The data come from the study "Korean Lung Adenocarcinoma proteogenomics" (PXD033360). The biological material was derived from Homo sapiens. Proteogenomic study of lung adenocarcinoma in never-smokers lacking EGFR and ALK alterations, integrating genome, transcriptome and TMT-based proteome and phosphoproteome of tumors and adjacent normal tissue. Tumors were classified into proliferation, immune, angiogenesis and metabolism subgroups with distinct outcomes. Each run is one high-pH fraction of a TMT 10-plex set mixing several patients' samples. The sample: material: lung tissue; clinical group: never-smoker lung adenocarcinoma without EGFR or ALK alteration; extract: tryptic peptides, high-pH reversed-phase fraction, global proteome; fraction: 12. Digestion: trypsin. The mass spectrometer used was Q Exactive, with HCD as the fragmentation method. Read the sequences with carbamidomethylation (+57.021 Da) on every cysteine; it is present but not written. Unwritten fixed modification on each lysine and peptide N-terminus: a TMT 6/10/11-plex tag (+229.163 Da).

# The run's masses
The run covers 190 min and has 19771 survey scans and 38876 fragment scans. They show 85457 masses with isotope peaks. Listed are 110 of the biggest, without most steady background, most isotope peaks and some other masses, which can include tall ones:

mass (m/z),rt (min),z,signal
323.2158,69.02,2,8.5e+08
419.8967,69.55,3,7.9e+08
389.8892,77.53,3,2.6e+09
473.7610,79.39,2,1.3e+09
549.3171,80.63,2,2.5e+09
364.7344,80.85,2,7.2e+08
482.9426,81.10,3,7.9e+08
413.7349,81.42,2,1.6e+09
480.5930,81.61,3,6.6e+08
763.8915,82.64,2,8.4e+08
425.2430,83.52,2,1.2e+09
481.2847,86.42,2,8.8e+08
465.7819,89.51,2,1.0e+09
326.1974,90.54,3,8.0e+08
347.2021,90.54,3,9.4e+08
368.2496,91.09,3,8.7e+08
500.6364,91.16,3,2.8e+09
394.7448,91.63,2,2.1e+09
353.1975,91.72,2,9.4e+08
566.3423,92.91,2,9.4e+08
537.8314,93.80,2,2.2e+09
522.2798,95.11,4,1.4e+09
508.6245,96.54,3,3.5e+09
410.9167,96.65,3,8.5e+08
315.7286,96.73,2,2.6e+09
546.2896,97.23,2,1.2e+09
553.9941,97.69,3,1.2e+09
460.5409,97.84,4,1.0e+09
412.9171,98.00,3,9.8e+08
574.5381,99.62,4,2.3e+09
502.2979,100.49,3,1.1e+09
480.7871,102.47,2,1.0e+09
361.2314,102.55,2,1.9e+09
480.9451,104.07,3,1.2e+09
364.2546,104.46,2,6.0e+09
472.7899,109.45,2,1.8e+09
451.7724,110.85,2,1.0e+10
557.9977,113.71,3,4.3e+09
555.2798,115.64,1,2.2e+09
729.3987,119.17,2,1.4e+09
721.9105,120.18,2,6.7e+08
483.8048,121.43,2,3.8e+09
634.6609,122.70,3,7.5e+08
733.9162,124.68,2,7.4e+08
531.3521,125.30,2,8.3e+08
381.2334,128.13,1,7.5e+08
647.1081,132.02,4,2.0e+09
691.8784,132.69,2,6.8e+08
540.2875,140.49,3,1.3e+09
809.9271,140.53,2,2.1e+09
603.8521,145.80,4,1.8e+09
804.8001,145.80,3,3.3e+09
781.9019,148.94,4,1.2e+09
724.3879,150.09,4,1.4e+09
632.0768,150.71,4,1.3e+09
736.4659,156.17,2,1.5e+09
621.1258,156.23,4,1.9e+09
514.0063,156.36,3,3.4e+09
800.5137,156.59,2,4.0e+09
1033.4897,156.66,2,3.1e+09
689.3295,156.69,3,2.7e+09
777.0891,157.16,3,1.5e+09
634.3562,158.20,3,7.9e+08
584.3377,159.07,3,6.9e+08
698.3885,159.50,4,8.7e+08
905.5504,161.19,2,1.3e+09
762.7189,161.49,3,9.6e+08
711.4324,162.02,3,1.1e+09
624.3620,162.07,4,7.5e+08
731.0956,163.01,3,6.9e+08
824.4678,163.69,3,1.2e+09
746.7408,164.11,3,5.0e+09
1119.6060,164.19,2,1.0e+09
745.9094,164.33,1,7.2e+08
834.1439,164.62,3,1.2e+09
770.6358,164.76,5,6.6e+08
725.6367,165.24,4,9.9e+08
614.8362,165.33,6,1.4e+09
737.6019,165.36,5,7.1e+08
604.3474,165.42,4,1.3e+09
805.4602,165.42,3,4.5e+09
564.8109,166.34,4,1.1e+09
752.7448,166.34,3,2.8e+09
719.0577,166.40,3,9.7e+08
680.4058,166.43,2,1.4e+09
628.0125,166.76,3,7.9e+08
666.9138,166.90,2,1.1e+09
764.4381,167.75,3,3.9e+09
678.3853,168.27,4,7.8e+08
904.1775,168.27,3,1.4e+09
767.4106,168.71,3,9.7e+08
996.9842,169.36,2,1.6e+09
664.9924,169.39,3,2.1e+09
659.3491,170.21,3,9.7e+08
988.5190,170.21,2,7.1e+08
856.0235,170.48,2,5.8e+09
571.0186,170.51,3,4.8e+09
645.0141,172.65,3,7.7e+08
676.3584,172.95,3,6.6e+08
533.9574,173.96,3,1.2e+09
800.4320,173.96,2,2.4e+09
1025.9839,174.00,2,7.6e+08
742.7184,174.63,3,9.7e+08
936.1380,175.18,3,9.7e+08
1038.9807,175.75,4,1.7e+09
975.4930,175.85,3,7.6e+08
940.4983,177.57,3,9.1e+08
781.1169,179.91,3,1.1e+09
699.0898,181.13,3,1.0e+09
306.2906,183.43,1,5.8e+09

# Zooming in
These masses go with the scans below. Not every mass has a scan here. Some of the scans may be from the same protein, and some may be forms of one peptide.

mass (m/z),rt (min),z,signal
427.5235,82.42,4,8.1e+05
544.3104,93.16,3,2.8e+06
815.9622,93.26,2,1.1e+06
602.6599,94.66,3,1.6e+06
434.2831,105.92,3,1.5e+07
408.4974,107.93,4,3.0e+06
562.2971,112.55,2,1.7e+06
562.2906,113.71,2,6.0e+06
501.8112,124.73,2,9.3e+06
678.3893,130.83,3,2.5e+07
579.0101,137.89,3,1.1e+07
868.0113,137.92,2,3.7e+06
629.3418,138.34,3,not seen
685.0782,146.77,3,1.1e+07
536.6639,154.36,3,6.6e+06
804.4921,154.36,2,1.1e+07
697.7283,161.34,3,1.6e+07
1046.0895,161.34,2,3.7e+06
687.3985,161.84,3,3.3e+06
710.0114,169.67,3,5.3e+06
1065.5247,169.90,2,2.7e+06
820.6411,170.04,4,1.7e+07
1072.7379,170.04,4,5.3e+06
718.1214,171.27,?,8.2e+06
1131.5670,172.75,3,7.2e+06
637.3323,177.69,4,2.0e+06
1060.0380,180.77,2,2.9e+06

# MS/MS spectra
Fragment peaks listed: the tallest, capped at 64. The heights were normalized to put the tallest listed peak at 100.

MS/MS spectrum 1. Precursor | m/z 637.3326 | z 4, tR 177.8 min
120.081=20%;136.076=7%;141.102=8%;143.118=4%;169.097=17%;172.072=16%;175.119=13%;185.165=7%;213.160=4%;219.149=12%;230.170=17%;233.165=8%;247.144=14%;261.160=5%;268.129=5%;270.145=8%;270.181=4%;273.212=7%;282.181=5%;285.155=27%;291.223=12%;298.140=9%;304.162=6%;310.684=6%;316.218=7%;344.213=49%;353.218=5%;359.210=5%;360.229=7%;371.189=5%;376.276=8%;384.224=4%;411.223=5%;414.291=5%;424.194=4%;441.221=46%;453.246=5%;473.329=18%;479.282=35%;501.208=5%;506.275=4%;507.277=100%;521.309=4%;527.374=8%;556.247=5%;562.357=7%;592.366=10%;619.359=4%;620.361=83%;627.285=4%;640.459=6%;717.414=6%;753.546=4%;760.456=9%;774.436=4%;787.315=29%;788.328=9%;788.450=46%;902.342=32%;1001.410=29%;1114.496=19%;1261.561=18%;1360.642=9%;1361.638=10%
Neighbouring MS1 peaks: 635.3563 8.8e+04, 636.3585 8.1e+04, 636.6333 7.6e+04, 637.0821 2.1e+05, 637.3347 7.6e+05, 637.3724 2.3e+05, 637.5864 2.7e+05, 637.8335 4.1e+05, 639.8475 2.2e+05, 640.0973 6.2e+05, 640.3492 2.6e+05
What each peak is:
immonium F 120.081
immonium Y 136.076
internal PA-CO 141.102
internal PA 169.097
internal NG 172.072
y1 175.119
internal IV-CO 185.165
internal IV 213.160
internal VF-CO 219.149
intact tag 230.170
internal FL-CO 233.165
internal VF 247.144
internal FL 261.160
internal GIV 270.181
internal LPA 282.181
internal ING 285.155
y2 304.162
a1 316.218
b1 344.213
internal IVF 360.229
internal NGIV 384.224
y3-NH3 424.194
y3 441.221
internal PAING 453.246
a2 479.282
y8^2 501.208
b2 507.277
y4 556.247
a3 592.366
b3 620.361
y5 627.285
b4 717.414
a5 760.456
y6 787.315
b5 788.450
y7 902.342
y8 1001.410
y9 1114.496
y10 1261.561
y11 1360.642
y11 13C 1361.638
Possible identities: {"NYLPAINGIVFLVDCADHER via the M+1 peak": "high"}
Source protein: Small COPII coat GTPase SAR1B (SAR1B, Q9Y6B6)

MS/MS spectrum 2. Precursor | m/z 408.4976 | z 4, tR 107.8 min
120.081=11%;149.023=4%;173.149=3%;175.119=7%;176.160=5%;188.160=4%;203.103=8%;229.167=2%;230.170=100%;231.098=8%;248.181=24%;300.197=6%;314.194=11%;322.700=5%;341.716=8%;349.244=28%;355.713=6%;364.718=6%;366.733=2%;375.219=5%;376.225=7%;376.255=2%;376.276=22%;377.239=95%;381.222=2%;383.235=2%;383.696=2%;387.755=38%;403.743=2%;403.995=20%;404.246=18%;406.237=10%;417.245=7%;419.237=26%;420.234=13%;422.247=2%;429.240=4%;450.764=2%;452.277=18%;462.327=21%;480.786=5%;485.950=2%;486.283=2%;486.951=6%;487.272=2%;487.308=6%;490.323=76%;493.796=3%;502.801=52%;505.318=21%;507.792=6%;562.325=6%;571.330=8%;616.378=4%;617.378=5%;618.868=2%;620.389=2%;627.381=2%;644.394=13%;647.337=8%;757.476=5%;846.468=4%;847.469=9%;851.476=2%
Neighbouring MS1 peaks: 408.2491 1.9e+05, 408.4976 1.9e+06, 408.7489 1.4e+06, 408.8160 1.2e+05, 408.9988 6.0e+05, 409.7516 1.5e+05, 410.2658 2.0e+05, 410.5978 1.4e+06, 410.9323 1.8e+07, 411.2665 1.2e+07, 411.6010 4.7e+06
What each peak is:
immonium F 120.081
internal TE-CO 203.103
intact tag 230.170
internal TE 231.098
b3^2 314.194
y3-NH3^2 322.700
a1 349.244
b4-H2O^2 355.713
b4^2 364.718
b7^3 376.225
y1 376.276
b1 377.239
y7^3 381.222
y4^2 387.755
precursor-H2O^4 403.995
precursor-H2O^4 13C 404.246
b8^3 419.237
b5-H2O^2 420.234
b5^2 429.240
y5^2 452.277
a2 462.327
y2-H2O 487.308
b2 490.323
y6-H2O^2 493.796
y6^2 502.801
y2 505.318
y7-H2O^2 562.325
y7^2 571.330
y8-H2O^2 618.868
b3 627.381
y3-NH3 644.394
y4-NH3 757.476
Possible identities: {"FLHTEIREK": "very high"}
Source protein: Presequence protease, mitochondrial (PITRM1, Q5JRX3)

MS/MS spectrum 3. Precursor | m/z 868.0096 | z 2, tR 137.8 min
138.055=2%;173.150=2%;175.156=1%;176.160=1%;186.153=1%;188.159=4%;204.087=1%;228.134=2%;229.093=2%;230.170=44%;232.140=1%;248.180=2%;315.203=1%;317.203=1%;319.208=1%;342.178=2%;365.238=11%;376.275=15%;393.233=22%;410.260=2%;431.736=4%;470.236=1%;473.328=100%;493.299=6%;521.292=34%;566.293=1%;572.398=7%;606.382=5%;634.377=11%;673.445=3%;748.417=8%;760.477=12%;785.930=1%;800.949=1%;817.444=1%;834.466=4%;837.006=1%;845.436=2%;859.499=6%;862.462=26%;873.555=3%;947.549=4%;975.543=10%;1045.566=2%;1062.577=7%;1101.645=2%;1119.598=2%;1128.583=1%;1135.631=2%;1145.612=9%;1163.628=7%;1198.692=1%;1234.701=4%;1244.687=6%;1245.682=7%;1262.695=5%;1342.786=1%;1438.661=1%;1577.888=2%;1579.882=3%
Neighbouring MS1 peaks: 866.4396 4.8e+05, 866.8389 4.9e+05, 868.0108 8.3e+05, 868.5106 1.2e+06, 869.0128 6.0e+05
What each peak is:
internal IN 228.134
internal NN 229.093
intact tag 230.170
internal INN 342.178
a1 365.238
y1 376.275
b1 393.233
internal QINN 470.236
y2 473.328
a2 493.299
b2 521.292
y3 572.398
a3 606.382
b3 634.377
y4 673.445
b4 748.417
y5 760.477
a5 834.466
b5-NH3 845.436
precursor-NH3^2 859.499
b5 862.462
y6 873.555
a6 947.549
b6 975.543
b7 1062.577
y8 1101.645
a8 1135.631
b8-H2O 1145.612
b8 1163.628
a9 1234.701
b9-H2O 1244.687
b9-H2O 13C 1245.682
b9 1262.695
y10 1342.786
Possible identities: {"YQINNISTVPK": "very high"}
Source protein: Tight junction protein 1 (TJP1, Q07157)

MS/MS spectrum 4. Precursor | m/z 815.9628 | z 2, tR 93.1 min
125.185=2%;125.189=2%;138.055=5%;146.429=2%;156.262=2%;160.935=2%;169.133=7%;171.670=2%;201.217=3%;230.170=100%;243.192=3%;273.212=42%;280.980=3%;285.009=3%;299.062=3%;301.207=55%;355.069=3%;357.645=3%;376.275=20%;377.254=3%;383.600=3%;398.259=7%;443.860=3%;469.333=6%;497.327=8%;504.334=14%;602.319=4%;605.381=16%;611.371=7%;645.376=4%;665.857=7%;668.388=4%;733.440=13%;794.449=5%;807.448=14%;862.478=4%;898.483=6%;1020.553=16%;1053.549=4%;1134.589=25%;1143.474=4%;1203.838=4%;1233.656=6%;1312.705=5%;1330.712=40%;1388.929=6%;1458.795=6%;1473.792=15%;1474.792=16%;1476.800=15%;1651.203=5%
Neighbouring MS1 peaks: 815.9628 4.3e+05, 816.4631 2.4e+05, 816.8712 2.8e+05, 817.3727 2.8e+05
What each peak is:
intact tag 230.170
a1 273.212
b1 301.207
y1 376.275
b2 398.259
a3 469.333
b3 497.327
y2 504.334
y3 605.381
b4 611.371
y10^2 665.857
b5 668.388
y4 733.440
precursor-NH3^2 807.448
y5 862.478
b7 898.483
y7 1020.553
y8 1134.589
y9 1233.656
y10-H2O 1312.705
y10 1330.712
Possible identities: {"APVNGTEQTQK": "very high"}
Source protein: Tight junction protein 1 (TJP1, Q07157)

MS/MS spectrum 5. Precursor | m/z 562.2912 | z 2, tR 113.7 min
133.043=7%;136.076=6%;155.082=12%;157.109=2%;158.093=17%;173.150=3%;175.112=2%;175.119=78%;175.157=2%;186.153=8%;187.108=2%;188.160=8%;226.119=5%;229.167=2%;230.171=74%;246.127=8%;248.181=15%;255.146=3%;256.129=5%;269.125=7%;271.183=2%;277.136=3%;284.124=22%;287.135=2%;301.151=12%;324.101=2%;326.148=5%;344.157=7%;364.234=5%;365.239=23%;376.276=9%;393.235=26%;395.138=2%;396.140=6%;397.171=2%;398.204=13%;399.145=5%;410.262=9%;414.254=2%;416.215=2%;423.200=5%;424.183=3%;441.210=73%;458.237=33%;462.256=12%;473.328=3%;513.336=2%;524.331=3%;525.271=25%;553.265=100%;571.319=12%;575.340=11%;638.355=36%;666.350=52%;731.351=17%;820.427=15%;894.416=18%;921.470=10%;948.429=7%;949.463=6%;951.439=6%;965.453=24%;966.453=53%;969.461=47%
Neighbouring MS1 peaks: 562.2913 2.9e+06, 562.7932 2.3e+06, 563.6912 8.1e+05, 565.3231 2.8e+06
What each peak is:
immonium C(cam) 133.043
immonium Y 136.076
internal PG 155.082
y1-H2O 157.109
y1-NH3 158.093
y1 175.119
intact tag 230.171
internal PGE 284.124
y2-NH3 287.135
y3-NH3 344.157
a1 365.239
b1 393.235
y4-NH3 441.210
y4 458.237
a2 525.271
b2 553.265
y5 571.319
a3 638.355
b3 666.350
y6 731.351
b5 820.427
a6 921.470
b6 949.463
Possible identities: {"YCIPGER": "very high"}
Source protein: Exosome complex component CSL4 (EXOSC1, Q9Y3B2)

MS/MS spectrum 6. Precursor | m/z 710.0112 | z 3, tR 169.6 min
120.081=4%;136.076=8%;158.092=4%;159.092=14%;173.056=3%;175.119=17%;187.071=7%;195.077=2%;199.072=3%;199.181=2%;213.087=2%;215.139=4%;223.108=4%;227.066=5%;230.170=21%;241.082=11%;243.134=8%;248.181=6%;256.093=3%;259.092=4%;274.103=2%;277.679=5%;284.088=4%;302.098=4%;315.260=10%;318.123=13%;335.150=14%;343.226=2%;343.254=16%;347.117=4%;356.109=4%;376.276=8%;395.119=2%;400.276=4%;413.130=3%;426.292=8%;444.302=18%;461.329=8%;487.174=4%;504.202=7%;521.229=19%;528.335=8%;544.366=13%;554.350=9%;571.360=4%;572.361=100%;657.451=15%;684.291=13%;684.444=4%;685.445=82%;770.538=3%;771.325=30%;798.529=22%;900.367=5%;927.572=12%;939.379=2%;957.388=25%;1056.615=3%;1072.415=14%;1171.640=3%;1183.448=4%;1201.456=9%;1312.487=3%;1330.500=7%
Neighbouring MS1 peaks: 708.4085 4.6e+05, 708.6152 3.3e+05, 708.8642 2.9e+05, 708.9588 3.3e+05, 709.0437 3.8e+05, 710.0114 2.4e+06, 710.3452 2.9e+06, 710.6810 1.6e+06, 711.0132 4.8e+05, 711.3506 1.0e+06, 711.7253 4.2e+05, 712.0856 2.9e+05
What each peak is:
immonium Y 136.076
y1-NH3 158.092
immonium W 159.092
internal DG 173.056
y1 175.119
internal GE 187.071
internal LE-CO 215.139
intact tag 230.170
internal EE-H2O 241.082
internal LE 243.134
internal GES-H2O 256.093
internal EE 259.092
internal GES 274.103
internal EDG-H2O 284.088
internal EDG 302.098
a1 315.260
y2-NH3 318.123
y2 335.150
b1 343.254
internal WC 347.117
b2-H2O 426.292
b2 444.302
y3-NH3 504.202
y3 521.229
a3 544.366
b3-H2O 554.350
b3 572.361
a4 657.451
y4 684.291
b4 685.445
a5 770.538
y5 771.325
b5 798.529
y6 900.367
b6 927.572
y7-H2O 939.379
y7 957.388
b7 1056.615
y8 1072.415
b8 1171.640
y9-H2O 1183.448
y9 1201.456
y10-H2O 1312.487
y10 1330.500
Possible identities: {"ITQLLEEDGESYWCR": "very high"}
Source protein: Embigin (EMB, Q6PCB8)

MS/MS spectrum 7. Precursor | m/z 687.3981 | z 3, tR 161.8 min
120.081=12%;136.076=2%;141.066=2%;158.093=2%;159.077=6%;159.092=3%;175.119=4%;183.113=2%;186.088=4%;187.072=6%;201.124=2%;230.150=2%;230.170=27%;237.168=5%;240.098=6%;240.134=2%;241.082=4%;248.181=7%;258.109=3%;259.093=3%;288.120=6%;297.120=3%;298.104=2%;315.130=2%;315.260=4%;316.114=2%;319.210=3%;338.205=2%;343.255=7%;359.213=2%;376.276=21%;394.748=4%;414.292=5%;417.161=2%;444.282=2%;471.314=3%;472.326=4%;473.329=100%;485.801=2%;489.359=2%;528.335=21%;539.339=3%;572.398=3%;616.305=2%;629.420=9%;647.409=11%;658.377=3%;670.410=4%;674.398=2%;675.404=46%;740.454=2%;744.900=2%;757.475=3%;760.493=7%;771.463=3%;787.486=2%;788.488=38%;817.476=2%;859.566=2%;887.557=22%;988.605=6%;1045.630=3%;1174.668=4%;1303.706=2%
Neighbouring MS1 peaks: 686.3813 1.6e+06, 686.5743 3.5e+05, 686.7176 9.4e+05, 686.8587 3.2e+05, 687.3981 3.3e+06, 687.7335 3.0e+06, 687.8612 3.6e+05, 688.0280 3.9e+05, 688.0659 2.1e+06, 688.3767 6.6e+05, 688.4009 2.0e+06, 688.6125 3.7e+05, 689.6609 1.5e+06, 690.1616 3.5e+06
What each peak is:
immonium F 120.081
internal TG-H2O 141.066
internal AN-CO 158.093
internal TG 159.077
internal VT-H2O 183.113
internal AN 186.088
internal GE 187.072
internal VT 201.124
intact tag 230.170
y2^2 237.168
internal EQ-H2O 240.098
internal EE-H2O 241.082
internal EQ 258.109
internal EE 259.093
internal TGE 288.120
internal EQG-H2O 297.120
internal GEE-H2O 298.104
internal EQG 315.130
a1 315.260
internal GEE 316.114
b1 343.255
y1 376.276
b2 414.292
internal TGEE 417.161
y2 473.329
b3 528.335
y3 572.398
y4 629.420
a4 647.409
b4-NH3 658.377
b4 675.404
y5-NH3 740.454
y5 757.475
a5 760.493
b5-NH3 771.463
b5 788.488
a6 859.566
b6 887.557
b7 988.605
b8 1045.630
b9 1174.668
b10 1303.706
Possible identities: {"LANFIVTGEEQGVPK": "very high"}
Source protein: Methylmalonyl-CoA mutase, mitochondrial (MMUT, P22033)

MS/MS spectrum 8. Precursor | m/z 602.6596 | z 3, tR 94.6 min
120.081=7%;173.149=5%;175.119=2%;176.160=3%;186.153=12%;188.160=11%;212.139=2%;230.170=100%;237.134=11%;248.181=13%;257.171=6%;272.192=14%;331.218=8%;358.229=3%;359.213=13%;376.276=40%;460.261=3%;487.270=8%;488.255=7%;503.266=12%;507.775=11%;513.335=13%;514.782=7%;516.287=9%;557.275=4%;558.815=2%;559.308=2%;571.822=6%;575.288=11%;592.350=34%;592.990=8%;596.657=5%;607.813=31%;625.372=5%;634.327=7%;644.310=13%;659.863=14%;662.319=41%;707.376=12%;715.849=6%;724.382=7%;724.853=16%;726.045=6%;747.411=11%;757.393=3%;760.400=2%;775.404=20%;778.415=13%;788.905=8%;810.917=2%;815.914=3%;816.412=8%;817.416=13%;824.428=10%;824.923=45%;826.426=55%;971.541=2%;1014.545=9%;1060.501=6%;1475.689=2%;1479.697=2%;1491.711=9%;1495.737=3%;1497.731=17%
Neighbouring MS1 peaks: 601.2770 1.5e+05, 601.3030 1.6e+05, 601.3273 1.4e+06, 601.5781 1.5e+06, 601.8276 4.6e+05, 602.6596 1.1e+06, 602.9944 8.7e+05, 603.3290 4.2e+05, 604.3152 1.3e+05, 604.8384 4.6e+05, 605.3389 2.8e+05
What each peak is:
intact tag 230.170
a1 331.218
b1 359.213
y1 376.276
a2 460.261
b2 488.255
y7-NH3^2 507.775
b7^2 514.782
y7^2 516.287
b3-H2O 557.275
b3 575.288
y3 592.350
precursor-H2O^3 596.657
b9^2 607.813
a4 634.327
b4-H2O 644.310
y10^2 659.863
b4 662.319
y4 707.376
b11^2 715.849
y11^2 724.382
a5 747.411
b5-H2O 757.393
y5-H2O 760.400
b5 775.404
y5 778.415
y7-NH3 1014.545
Possible identities: {"EESSIPRADSEK": "very high"}
Source protein: Holocytochrome c-type synthase (HCCS, P53701)

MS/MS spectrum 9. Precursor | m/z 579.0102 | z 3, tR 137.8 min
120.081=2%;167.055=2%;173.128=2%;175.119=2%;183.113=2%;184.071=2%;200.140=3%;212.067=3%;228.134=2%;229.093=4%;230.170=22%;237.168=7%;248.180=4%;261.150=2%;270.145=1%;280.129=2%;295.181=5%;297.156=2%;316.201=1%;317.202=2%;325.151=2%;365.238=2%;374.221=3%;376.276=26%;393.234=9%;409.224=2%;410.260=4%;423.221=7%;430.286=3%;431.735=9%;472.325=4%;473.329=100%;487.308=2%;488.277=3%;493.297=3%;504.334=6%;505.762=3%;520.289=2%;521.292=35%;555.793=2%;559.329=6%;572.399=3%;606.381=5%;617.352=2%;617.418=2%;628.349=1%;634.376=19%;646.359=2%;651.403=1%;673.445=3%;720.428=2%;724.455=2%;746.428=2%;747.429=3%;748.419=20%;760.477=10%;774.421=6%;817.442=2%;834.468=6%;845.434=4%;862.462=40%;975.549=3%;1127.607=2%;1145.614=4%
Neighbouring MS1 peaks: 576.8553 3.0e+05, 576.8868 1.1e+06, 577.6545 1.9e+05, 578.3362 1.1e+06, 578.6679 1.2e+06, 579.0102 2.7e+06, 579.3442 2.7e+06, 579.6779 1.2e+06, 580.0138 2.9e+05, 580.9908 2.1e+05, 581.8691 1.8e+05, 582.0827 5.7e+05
The same neutral mass as scan 3, at another charge and at about the same time. Recurring here: scan 3's b4, b5, b6, y1, y2, y3, y4 and y5.
What each peak is:
internal IN-CO 200.140
internal IN 228.134
internal NN 229.093
intact tag 230.170
y2^2 237.168
a1 365.238
y1 376.276
b1 393.234
y2 473.329
a2 493.297
b2 521.292
y3 572.399
a3 606.381
b3-NH3 617.352
b3 634.376
y4 673.445
a4 720.428
b4 748.419
y5 760.477
a5 834.468
b5-NH3 845.434
b5 862.462
b6 975.549
b8-H2O 1145.614
Possible identities: {"YQINNISTVPK": "very high"}
Source protein: Tight junction protein 1 (TJP1, Q07157)
Likely interfering peptide: SLESQVENLQK (3+, m/z 578.33): b2 430.286, y2 504.334, b3 559.329, y3 617.418, b4 646.359, b5 774.421

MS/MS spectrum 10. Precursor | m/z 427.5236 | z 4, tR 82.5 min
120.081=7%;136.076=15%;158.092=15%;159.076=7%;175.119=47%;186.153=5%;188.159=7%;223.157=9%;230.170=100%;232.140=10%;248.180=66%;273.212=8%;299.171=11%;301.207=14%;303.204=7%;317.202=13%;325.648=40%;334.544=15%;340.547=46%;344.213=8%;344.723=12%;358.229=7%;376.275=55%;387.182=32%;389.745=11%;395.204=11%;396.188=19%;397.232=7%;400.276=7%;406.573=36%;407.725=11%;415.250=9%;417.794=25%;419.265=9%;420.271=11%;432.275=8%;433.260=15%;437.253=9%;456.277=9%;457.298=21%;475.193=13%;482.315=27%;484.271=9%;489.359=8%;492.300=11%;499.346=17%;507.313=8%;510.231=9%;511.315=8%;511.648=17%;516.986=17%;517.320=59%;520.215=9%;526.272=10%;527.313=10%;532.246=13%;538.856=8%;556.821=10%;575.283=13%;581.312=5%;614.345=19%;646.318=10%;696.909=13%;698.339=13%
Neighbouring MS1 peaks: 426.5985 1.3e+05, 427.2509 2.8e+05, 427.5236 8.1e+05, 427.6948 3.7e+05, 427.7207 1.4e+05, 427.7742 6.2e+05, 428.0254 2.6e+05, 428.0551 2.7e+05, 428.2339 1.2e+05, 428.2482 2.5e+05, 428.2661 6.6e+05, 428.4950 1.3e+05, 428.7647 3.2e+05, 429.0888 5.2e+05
What each peak is:
intact tag 230.170
y1 376.275
y3^2 417.794
b6^2 437.253
b2-NH3 456.277
y4^2 482.315
b3-NH3 527.313
y5^2 538.856
b4-NH3 614.345
Possible identities: {"RSASLETKK": "high"}
Source protein: Tight junction protein 1 (TJP1, Q07157)

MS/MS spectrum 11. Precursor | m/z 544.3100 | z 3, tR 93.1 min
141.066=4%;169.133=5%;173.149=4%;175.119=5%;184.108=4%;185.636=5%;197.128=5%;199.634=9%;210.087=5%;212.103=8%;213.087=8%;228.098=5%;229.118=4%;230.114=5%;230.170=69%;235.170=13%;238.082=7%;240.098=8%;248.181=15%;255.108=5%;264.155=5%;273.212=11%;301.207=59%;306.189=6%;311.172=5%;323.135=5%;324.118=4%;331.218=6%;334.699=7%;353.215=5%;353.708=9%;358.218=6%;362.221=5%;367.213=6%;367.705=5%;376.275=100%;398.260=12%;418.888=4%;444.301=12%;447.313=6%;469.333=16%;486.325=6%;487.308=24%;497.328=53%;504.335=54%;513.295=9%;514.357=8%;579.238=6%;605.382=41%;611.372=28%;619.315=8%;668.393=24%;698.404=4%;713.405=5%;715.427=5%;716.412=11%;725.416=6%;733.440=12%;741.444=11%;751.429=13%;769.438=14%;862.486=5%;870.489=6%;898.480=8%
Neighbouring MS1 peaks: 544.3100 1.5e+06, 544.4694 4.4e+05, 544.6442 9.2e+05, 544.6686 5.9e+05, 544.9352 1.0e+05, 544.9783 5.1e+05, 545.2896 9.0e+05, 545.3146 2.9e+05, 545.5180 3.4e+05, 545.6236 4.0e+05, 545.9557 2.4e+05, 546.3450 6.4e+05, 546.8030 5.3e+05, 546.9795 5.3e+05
Same neutral mass as scan 4, at another charge and at about the same time. Shared peaks include that scan's b4, b5, b7, y1, y2, y3, y4 and y5.
What each peak is:
internal PV-CO 169.133
internal PV 197.128
internal QT-H2O 212.103
internal QT 230.114
intact tag 230.170
a1 273.212
b1 301.207
internal PVN 311.172
y4-H2O^2 358.218
y1 376.275
b2 398.260
a3 469.333
y2-H2O 486.325
y2-NH3 487.308
b3 497.328
y2 504.335
y3 605.382
b4 611.372
b5 668.393
y4-H2O 715.427
y4-NH3 716.412
y4 733.440
a6 741.444
b6-H2O 751.429
b6 769.438
y5 862.486
a7 870.489
b7 898.480
Possible identities: {"APVNGTEQTQK": "very high"}
Source protein: Tight junction protein 1 (TJP1, Q07157)

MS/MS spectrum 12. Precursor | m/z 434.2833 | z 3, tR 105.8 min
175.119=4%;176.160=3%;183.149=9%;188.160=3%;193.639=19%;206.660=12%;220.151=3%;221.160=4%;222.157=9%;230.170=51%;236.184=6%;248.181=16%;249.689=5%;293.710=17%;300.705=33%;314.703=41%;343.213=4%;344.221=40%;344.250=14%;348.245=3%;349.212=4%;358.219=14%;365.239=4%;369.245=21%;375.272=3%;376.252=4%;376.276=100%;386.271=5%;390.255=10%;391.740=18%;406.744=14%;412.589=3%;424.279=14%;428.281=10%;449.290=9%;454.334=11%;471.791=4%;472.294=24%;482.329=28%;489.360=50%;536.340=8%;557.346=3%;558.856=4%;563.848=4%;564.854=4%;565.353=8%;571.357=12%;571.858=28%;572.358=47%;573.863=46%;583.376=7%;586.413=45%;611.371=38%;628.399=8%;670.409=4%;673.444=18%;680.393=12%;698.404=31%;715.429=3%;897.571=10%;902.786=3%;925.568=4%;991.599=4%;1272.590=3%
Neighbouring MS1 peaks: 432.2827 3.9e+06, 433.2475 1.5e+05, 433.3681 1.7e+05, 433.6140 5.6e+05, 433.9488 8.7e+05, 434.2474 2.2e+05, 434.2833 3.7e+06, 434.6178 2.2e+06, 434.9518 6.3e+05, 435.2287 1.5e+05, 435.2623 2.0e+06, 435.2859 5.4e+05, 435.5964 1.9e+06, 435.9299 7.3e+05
What each peak is:
b1^2 193.639
intact tag 230.170
y3^2 293.710
b3^2 314.703
b4-H2O^2 349.212
b4^2 358.219
y1 376.276
b1 386.271
b5^2 406.744
precursor-H2O^3 428.281
b2-NH3 482.329
y2 489.360
y3 586.413
b3-NH3 611.371
b3 628.399
y4 673.444
b4-NH3 698.404
b4 715.429
a6 897.571
b6 925.568
Possible identities: {"RIESPLK": "high"}
Source protein: mRNA export factor RAE1 (RAE1, P78406)

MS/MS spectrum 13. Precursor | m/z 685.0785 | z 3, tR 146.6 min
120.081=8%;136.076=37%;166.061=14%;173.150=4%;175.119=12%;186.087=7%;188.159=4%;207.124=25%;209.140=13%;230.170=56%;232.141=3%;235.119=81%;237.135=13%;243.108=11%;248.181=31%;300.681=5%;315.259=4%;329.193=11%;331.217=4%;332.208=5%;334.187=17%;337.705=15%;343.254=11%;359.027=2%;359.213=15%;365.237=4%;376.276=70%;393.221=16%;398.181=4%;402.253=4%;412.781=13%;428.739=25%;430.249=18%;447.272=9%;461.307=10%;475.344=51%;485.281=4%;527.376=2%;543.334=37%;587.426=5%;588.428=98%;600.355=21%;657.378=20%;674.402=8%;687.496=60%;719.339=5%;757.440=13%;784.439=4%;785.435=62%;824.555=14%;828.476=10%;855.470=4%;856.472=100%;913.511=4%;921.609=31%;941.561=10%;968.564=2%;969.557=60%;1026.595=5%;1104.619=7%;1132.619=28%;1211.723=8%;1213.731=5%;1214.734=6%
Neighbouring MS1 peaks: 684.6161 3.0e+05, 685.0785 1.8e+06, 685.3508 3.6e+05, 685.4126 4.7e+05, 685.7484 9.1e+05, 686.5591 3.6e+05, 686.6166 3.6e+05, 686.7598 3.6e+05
What each peak is:
immonium Y 136.076
internal GQ 186.087
internal PH-CO 207.124
internal HV-CO 209.140
intact tag 230.170
internal PH 235.119
internal HV 237.135
internal GGQ 243.108
a1 331.217
internal PHV 334.187
b1 359.213
y1 376.276
internal YPH 398.181
a2 402.253
y5^2 412.781
b2 430.249
internal PHVL 447.272
y6^2 461.307
y2 475.344
b3 543.334
y3 588.428
b4 600.355
b5 657.378
y4 687.496
a6 757.440
b6 785.435
y5 824.555
a7 828.476
b7 856.472
y6 921.609
a8 941.561
b8 969.557
a9 1104.619
b9 1132.619
Possible identities: {"EALGGQALYPHVLVK": "very high"}
Source protein: Heterogeneous nuclear ribonucleoprotein U-like protein 1 (HNRNPUL1, Q9BUJ2)

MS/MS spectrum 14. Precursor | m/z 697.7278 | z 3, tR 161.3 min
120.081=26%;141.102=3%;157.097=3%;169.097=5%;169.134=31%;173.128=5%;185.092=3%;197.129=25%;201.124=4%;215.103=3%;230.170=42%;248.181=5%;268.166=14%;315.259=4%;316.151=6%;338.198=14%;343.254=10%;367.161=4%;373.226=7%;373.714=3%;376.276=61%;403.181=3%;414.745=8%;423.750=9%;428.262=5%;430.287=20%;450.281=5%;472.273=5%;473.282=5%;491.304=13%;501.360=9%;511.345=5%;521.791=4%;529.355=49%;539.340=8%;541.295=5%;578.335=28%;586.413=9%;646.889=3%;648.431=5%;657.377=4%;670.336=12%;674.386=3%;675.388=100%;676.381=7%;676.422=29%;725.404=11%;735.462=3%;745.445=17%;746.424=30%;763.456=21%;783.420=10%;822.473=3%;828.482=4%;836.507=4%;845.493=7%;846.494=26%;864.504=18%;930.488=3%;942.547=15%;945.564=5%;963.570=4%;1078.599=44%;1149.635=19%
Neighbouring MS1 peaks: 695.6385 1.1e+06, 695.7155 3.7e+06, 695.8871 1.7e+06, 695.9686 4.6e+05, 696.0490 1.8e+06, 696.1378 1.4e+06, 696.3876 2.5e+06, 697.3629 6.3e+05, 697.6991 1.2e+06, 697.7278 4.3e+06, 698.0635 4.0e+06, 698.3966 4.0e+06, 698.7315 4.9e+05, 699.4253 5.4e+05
What each peak is:
immonium F 120.081
internal AP-CO 141.102
internal PS-CO 157.097
internal AP 169.097
internal PV-CO 169.134
internal TV-CO 173.128
internal PS 185.092
internal PV 197.129
internal TV 201.124
internal VD 215.103
intact tag 230.170
internal APV 268.166
a1 315.259
internal TVD 316.151
y4^2 338.198
b1 343.254
y5^2 373.714
y1 376.276
internal STVD 403.181
b2 430.287
y2 491.304
a3 501.360
b3-H2O 511.345
b3 529.355
y3 578.335
a4 648.431
y4-H2O 657.377
y4 675.388
b4 676.422
a5 735.462
b5-H2O 745.445
y5 746.424
b5 763.456
a6 836.507
y6 845.493
b6-H2O 846.494
b6 864.504
y7 942.547
b7-H2O 945.564
b7 963.570
b8 1078.599
b9 1149.635
Possible identities: {"LSVFSTVDAPVAPSDK": "very high"}
Source protein: Presequence protease, mitochondrial (PITRM1, Q5JRX3)

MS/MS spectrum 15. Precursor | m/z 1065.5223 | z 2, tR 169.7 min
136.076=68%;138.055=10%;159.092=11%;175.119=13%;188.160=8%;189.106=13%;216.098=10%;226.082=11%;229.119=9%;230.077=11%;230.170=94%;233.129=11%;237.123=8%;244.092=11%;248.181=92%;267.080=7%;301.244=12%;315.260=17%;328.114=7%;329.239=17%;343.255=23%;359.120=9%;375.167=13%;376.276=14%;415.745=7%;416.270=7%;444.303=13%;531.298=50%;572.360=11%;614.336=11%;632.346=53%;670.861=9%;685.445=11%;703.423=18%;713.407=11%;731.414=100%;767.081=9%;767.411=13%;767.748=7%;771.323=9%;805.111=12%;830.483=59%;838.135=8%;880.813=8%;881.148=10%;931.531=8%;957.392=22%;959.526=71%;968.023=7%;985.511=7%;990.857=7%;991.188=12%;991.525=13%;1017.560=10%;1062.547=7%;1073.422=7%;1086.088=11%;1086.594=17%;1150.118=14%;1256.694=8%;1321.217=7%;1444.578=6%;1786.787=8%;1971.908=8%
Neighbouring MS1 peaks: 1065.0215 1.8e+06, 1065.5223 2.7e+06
What each peak is:
immonium Y 136.076
immonium W 159.092
y1 175.119
intact tag 230.170
a1 315.260
b1 343.255
b2 444.303
b3 572.360
b4 685.445
y5 771.323
y7 957.392
Possible identities: {"ITQLLEEDGESYWCR via the M+2 peak": "moderate"}
Source protein: Embigin (EMB, Q6PCB8), if the peptide is right

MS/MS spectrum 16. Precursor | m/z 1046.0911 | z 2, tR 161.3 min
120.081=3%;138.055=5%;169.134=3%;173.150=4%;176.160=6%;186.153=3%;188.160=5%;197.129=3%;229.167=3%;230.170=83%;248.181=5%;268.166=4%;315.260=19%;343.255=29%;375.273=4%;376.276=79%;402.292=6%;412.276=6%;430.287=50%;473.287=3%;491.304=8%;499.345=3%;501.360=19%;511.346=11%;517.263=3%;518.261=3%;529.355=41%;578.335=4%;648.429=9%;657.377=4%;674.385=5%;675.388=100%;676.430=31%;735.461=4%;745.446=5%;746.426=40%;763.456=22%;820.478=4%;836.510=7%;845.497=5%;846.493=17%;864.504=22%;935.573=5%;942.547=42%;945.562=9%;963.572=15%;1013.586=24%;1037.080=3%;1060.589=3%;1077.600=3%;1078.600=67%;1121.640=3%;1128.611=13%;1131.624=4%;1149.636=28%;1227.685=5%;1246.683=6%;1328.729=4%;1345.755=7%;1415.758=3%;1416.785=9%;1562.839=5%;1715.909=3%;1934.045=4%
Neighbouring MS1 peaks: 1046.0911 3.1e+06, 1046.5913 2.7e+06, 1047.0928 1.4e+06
Same neutral mass as scan 14, at another charge and at about the same time. Recurring here: scan 14's b9, y1, y2, y3, y4, y5, y6 and y7.
What each peak is:
immonium F 120.081
internal PV-CO 169.134
internal PV 197.129
intact tag 230.170
internal APV 268.166
a1 315.260
b1 343.255
y1 376.276
a2 402.292
b2-H2O 412.276
b2 430.287
y2 491.304
a3 501.360
b3-H2O 511.346
b3 529.355
y3 578.335
a4 648.429
y4-H2O 657.377
y4 675.388
b4 676.430
a5 735.461
b5-H2O 745.446
y5 746.426
b5 763.456
a6 836.510
y6 845.497
b6-H2O 846.493
b6 864.504
a7 935.573
y7 942.547
b7-H2O 945.562
b7 963.572
y8 1013.586
precursor-H2O^2 1037.080
b8-H2O 1060.589
b8 1078.600
a9 1121.640
y9 1128.611
b9-H2O 1131.624
b9 1149.636
y10 1227.685
b10 1246.683
y11 1328.729
b11 1345.755
y12 1415.758
b12 1416.785
y13 1562.839
b15 1715.909
Possible identities: {"LSVFSTVDAPVAPSDK": "very high"}
Source protein: Presequence protease, mitochondrial (PITRM1, Q5JRX3)

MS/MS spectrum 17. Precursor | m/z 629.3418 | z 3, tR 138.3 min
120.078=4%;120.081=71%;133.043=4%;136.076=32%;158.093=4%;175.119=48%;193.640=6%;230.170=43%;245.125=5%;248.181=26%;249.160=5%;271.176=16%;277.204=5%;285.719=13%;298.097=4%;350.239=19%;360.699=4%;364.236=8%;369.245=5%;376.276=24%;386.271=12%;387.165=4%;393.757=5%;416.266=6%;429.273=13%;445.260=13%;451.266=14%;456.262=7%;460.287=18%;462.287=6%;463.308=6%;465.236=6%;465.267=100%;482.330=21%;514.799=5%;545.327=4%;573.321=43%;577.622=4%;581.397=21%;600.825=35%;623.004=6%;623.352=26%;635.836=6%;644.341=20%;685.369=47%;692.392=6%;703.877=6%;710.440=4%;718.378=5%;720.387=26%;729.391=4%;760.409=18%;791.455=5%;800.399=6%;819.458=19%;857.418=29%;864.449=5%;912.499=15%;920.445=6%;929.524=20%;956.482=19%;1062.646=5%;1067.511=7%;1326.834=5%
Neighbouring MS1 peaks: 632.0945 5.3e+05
What each peak is:
immonium F 120.081
immonium Y 136.076
y1-NH3 158.093
y1 175.119
b1^2 193.640
intact tag 230.170
y2-NH3 271.176
b4^2 364.236
b1 386.271
y3 451.266
b6-H2O^2 456.262
b6^2 465.267
b2-NH3 482.330
b7^2 514.799
b3-NH3 581.397
b9^2 600.825
precursor-H2O^3 623.004
b10^2 644.341
y5 685.369
b4-NH3 710.440
y6 800.399
y7 857.418
b6-NH3 912.499
b6 929.524
y8 956.482
Possible identities: {"RIVESDVGDSFYIR via the M+1 peak": "very high"}
Source protein: Tight junction protein 1 (TJP1, Q07157)

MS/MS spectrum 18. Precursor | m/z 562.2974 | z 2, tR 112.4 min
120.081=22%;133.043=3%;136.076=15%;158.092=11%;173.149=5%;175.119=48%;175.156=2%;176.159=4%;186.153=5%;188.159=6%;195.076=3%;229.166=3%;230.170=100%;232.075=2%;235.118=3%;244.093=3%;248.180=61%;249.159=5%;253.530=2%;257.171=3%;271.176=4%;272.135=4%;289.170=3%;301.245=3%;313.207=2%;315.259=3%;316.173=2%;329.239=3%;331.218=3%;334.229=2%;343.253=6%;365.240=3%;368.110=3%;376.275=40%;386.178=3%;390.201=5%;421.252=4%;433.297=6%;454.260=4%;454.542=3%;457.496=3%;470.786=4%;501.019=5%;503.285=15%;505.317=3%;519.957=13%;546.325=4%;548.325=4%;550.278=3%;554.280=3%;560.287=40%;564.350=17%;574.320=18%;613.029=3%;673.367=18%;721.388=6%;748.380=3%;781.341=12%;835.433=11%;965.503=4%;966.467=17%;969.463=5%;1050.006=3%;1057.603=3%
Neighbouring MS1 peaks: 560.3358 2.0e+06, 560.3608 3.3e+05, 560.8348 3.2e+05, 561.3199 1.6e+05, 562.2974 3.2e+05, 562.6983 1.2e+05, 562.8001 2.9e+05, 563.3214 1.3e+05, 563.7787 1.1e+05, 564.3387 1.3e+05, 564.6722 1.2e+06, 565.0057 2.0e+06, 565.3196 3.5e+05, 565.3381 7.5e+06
What each peak is:
immonium F 120.081
immonium C(cam) 133.043
y1-NH3 158.092
y1 175.119
intact tag 230.170
y2-NH3 272.135
a1 315.259
b1 343.253
y3-NH3 386.178
b2 503.285
a3 546.325
y4 550.278
b3 574.320
b4 721.388
y6 781.341
b5 835.433
Possible identities: {"ICAFNNR": "moderate"}
Source protein: GTPase IMAP family member 2 (GIMAP2, Q9UG22), if the peptide is right

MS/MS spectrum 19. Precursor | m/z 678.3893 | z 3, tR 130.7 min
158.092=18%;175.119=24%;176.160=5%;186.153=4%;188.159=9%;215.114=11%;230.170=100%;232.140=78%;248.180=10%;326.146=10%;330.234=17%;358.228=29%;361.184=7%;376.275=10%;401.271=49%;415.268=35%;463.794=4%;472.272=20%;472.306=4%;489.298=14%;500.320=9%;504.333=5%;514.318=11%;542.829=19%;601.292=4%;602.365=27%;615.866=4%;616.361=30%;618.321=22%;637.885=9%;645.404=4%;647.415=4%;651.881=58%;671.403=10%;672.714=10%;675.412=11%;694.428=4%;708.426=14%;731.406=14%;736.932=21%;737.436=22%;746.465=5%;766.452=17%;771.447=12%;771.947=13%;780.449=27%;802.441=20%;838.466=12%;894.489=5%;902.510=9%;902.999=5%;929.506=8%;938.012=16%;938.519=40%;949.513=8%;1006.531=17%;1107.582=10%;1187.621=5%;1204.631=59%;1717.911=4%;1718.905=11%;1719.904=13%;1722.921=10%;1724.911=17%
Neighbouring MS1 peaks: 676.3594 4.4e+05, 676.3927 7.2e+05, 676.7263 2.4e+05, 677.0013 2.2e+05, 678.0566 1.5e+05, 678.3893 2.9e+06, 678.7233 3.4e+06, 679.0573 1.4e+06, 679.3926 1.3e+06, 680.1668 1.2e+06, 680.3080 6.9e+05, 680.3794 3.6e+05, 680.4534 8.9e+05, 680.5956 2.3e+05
What each peak is:
y1-NH3 158.092
y1 175.119
y2-NH3 215.114
intact tag 230.170
y2 232.140
a1 330.234
b1 358.228
y3 361.184
b3^2 415.268
b4^2 463.794
b2 472.272
internal NK 472.306
b5^2 514.318
b6^2 542.829
y6-NH3 601.292
b7^2 616.361
y6 618.321
b8^2 651.881
precursor-NH3^3 672.714
b9^2 708.426
y7 731.406
b10^2 736.932
b10^2 13C 737.436
b11-H2O^2 771.447
b11-H2O^2 13C 771.947
b11^2 780.449
y8 802.441
y14^2 838.466
y9 949.513
y10 1006.531
y11 1107.582
y12 1204.631
Possible identities: {"QNKPTGFALGSIEGR": "very high"}
Source protein: mRNA export factor RAE1 (RAE1, P78406)

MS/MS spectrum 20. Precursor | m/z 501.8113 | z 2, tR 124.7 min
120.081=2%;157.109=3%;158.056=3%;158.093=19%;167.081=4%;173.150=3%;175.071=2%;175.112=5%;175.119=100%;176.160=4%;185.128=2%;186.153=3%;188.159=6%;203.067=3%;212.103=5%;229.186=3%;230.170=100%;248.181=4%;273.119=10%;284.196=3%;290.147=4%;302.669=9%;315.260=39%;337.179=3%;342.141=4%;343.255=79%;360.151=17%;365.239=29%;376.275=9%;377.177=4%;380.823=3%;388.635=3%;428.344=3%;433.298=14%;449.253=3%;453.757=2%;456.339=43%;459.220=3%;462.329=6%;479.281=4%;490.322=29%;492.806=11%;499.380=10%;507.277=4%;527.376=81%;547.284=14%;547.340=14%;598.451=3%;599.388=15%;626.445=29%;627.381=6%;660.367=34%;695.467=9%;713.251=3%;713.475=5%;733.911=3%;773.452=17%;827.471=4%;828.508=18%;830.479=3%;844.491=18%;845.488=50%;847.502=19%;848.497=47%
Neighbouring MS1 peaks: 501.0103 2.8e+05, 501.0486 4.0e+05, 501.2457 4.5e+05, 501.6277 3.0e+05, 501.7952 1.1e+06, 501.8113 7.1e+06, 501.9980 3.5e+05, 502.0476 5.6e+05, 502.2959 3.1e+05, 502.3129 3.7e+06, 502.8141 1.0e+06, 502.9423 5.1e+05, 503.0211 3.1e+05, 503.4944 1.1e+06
What each peak is:
y1-H2O 157.109
y1-NH3 158.093
internal SD-CO 175.071
y1 175.119
internal LA 185.128
internal SD 203.067
intact tag 230.170
y2-NH3 273.119
internal LAV 284.196
y2 290.147
a1 315.260
b1 343.255
y3-NH3 360.151
y3 377.177
a2 428.344
b2 456.339
y4-NH3 459.220
precursor-H2O^2 492.806
a3 499.380
b3 527.376
y5 547.284
a4 598.451
b4 626.445
y6 660.367
b5-H2O 695.467
b5 713.475
b6 828.508
Possible identities: {"LLAVSDR": "very high"}
Source protein: Presequence protease, mitochondrial (PITRM1, Q5JRX3)

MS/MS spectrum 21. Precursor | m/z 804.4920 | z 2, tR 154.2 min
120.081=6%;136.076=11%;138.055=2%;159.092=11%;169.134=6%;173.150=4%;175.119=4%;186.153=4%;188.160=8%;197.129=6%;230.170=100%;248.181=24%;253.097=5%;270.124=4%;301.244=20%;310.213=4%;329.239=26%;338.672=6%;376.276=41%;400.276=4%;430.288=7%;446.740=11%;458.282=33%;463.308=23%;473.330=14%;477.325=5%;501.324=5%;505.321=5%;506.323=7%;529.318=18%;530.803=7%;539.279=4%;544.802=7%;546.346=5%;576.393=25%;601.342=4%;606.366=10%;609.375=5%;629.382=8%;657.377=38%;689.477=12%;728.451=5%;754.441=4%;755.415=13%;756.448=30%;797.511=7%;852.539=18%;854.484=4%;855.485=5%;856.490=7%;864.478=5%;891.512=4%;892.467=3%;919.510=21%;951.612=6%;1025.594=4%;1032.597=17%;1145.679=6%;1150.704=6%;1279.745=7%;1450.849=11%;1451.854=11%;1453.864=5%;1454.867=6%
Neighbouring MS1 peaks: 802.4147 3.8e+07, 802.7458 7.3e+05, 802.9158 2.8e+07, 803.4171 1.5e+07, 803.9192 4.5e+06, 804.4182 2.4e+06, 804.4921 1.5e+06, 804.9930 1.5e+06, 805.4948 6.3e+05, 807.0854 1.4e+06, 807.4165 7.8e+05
What each peak is:
immonium Y 136.076
intact tag 230.170
a1 301.244
b1 329.239
y1 376.276
a2 430.288
b2 458.282
y2 463.308
a3 501.324
b3 529.318
y3 576.393
a4 629.382
b4 657.377
y4 689.477
a5 728.451
b5 756.448
y5 852.539
a6 891.512
b6 919.510
y6 951.612
b7 1032.597
b8 1145.679
y8 1150.704
y9 1279.745
Possible identities: {"VEAQVYILSK": "very high"}
Source protein: Elongation factor Tu, mitochondrial (TUFM, P49411)

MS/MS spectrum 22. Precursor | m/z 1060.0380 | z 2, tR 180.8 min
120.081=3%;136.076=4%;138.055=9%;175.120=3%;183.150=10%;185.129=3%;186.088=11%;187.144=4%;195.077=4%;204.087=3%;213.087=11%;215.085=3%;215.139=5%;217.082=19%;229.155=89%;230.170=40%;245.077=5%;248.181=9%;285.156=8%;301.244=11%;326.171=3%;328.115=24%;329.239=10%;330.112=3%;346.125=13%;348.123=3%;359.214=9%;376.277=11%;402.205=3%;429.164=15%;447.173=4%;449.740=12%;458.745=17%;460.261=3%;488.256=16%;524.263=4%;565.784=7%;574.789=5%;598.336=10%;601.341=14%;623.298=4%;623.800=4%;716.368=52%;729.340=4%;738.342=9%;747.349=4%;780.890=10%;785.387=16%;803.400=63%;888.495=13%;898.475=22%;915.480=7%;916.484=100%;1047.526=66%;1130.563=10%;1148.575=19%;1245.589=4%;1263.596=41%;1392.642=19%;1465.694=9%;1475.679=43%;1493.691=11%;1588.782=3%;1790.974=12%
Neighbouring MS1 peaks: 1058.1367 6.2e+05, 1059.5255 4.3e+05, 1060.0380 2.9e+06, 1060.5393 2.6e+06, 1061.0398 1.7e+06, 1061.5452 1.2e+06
What each peak is:
internal IA 185.129
internal AN 186.088
internal TI-CO 187.144
internal TI 215.139
internal TD 217.082
y2 229.155
intact tag 230.170
internal DE 245.077
internal ANV 285.156
internal TDE-H2O 328.115
internal MTD-H2O 330.112
internal TDE 346.125
internal MTD 348.123
b1 359.214
internal TDET 447.173
a2 460.261
b2 488.256
b3 601.341
b4 716.368
b5-H2O 785.387
b5 803.400
a6 888.495
b6-H2O 898.475
b6 916.484
b7 1047.526
b8-H2O 1130.563
b8 1148.575
b9-H2O 1245.589
b9 1263.596
b10 1392.642
a11 1465.694
b11-H2O 1475.679
b11 1493.691
Possible identities: {"EELDSLMTDETIANVPI": "very high"}
Source protein: Small COPII coat GTPase SAR1B (SAR1B, Q9Y6B6)

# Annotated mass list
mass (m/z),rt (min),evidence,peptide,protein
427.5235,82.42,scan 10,RSASLETKK,TJP1
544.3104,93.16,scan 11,APVNGTEQTQK,TJP1
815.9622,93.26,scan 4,APVNGTEQTQK,TJP1
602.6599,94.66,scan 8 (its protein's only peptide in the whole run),EESSIPRADSEK,HCCS (rests on one peptide)
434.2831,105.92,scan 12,RIESPLK,RAE1
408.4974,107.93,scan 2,FLHTEIREK,PITRM1
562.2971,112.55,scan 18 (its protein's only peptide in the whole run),ICAFNNR (uncertain),"GIMAP2, if the peptide is right (rests on one peptide)"
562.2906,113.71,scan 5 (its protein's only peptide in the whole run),YCIPGER,EXOSC1 (rests on one peptide)
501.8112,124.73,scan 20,LLAVSDR,PITRM1
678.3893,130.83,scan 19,QNKPTGFALGSIEGR,RAE1
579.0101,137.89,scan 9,YQINNISTVPK,TJP1
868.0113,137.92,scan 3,YQINNISTVPK,TJP1
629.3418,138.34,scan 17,RIVESDVGDSFYIR via the M+1 peak,TJP1
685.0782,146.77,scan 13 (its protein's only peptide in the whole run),EALGGQALYPHVLVK,HNRNPUL1 (rests on one peptide)
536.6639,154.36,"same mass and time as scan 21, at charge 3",VEAQVYILSK,TUFM
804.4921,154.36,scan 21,VEAQVYILSK,TUFM
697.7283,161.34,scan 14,LSVFSTVDAPVAPSDK,PITRM1
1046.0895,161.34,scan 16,LSVFSTVDAPVAPSDK,PITRM1
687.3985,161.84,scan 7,LANFIVTGEEQGVPK,MMUT
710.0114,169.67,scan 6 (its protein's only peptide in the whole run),ITQLLEEDGESYWCR,EMB (rests on one peptide)
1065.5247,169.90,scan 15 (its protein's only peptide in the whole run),ITQLLEEDGESYWCR via the M+2 peak (uncertain),"EMB, if the peptide is right (rests on one peptide)"
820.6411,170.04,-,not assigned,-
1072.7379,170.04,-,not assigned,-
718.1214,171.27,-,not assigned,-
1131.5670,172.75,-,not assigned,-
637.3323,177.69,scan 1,NYLPAINGIVFLVDCADHER via the M+1 peak,SAR1B
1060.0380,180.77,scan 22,EELDSLMTDETIANVPI,SAR1B

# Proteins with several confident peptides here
- Scans 1 and 22: 2 peptides of Small COPII coat GTPase SAR1B (SAR1B, Q9Y6B6). These scans cover residues 88-107 and 113-129 of its 198 residues.
- Scans 2, 14, 16 and 20: 3 peptides of Presequence protease, mitochondrial (PITRM1, Q5JRX3). These scans cover residues 894-902, 957-972 and 1001-1007 of its 1037 residues.
- Scans 3, 4, 9, 10, 11 and 17: 4 peptides of Tight junction protein 1 (TJP1, Q07157). These scans cover residues 509-522, 1275-1283, 1508-1518 and 1602-1612 of its 1748 residues.
- Scans 12 and 19: 2 peptides of mRNA export factor RAE1 (RAE1, P78406). These scans cover residues 206-212 and 225-239 of its 368 residues.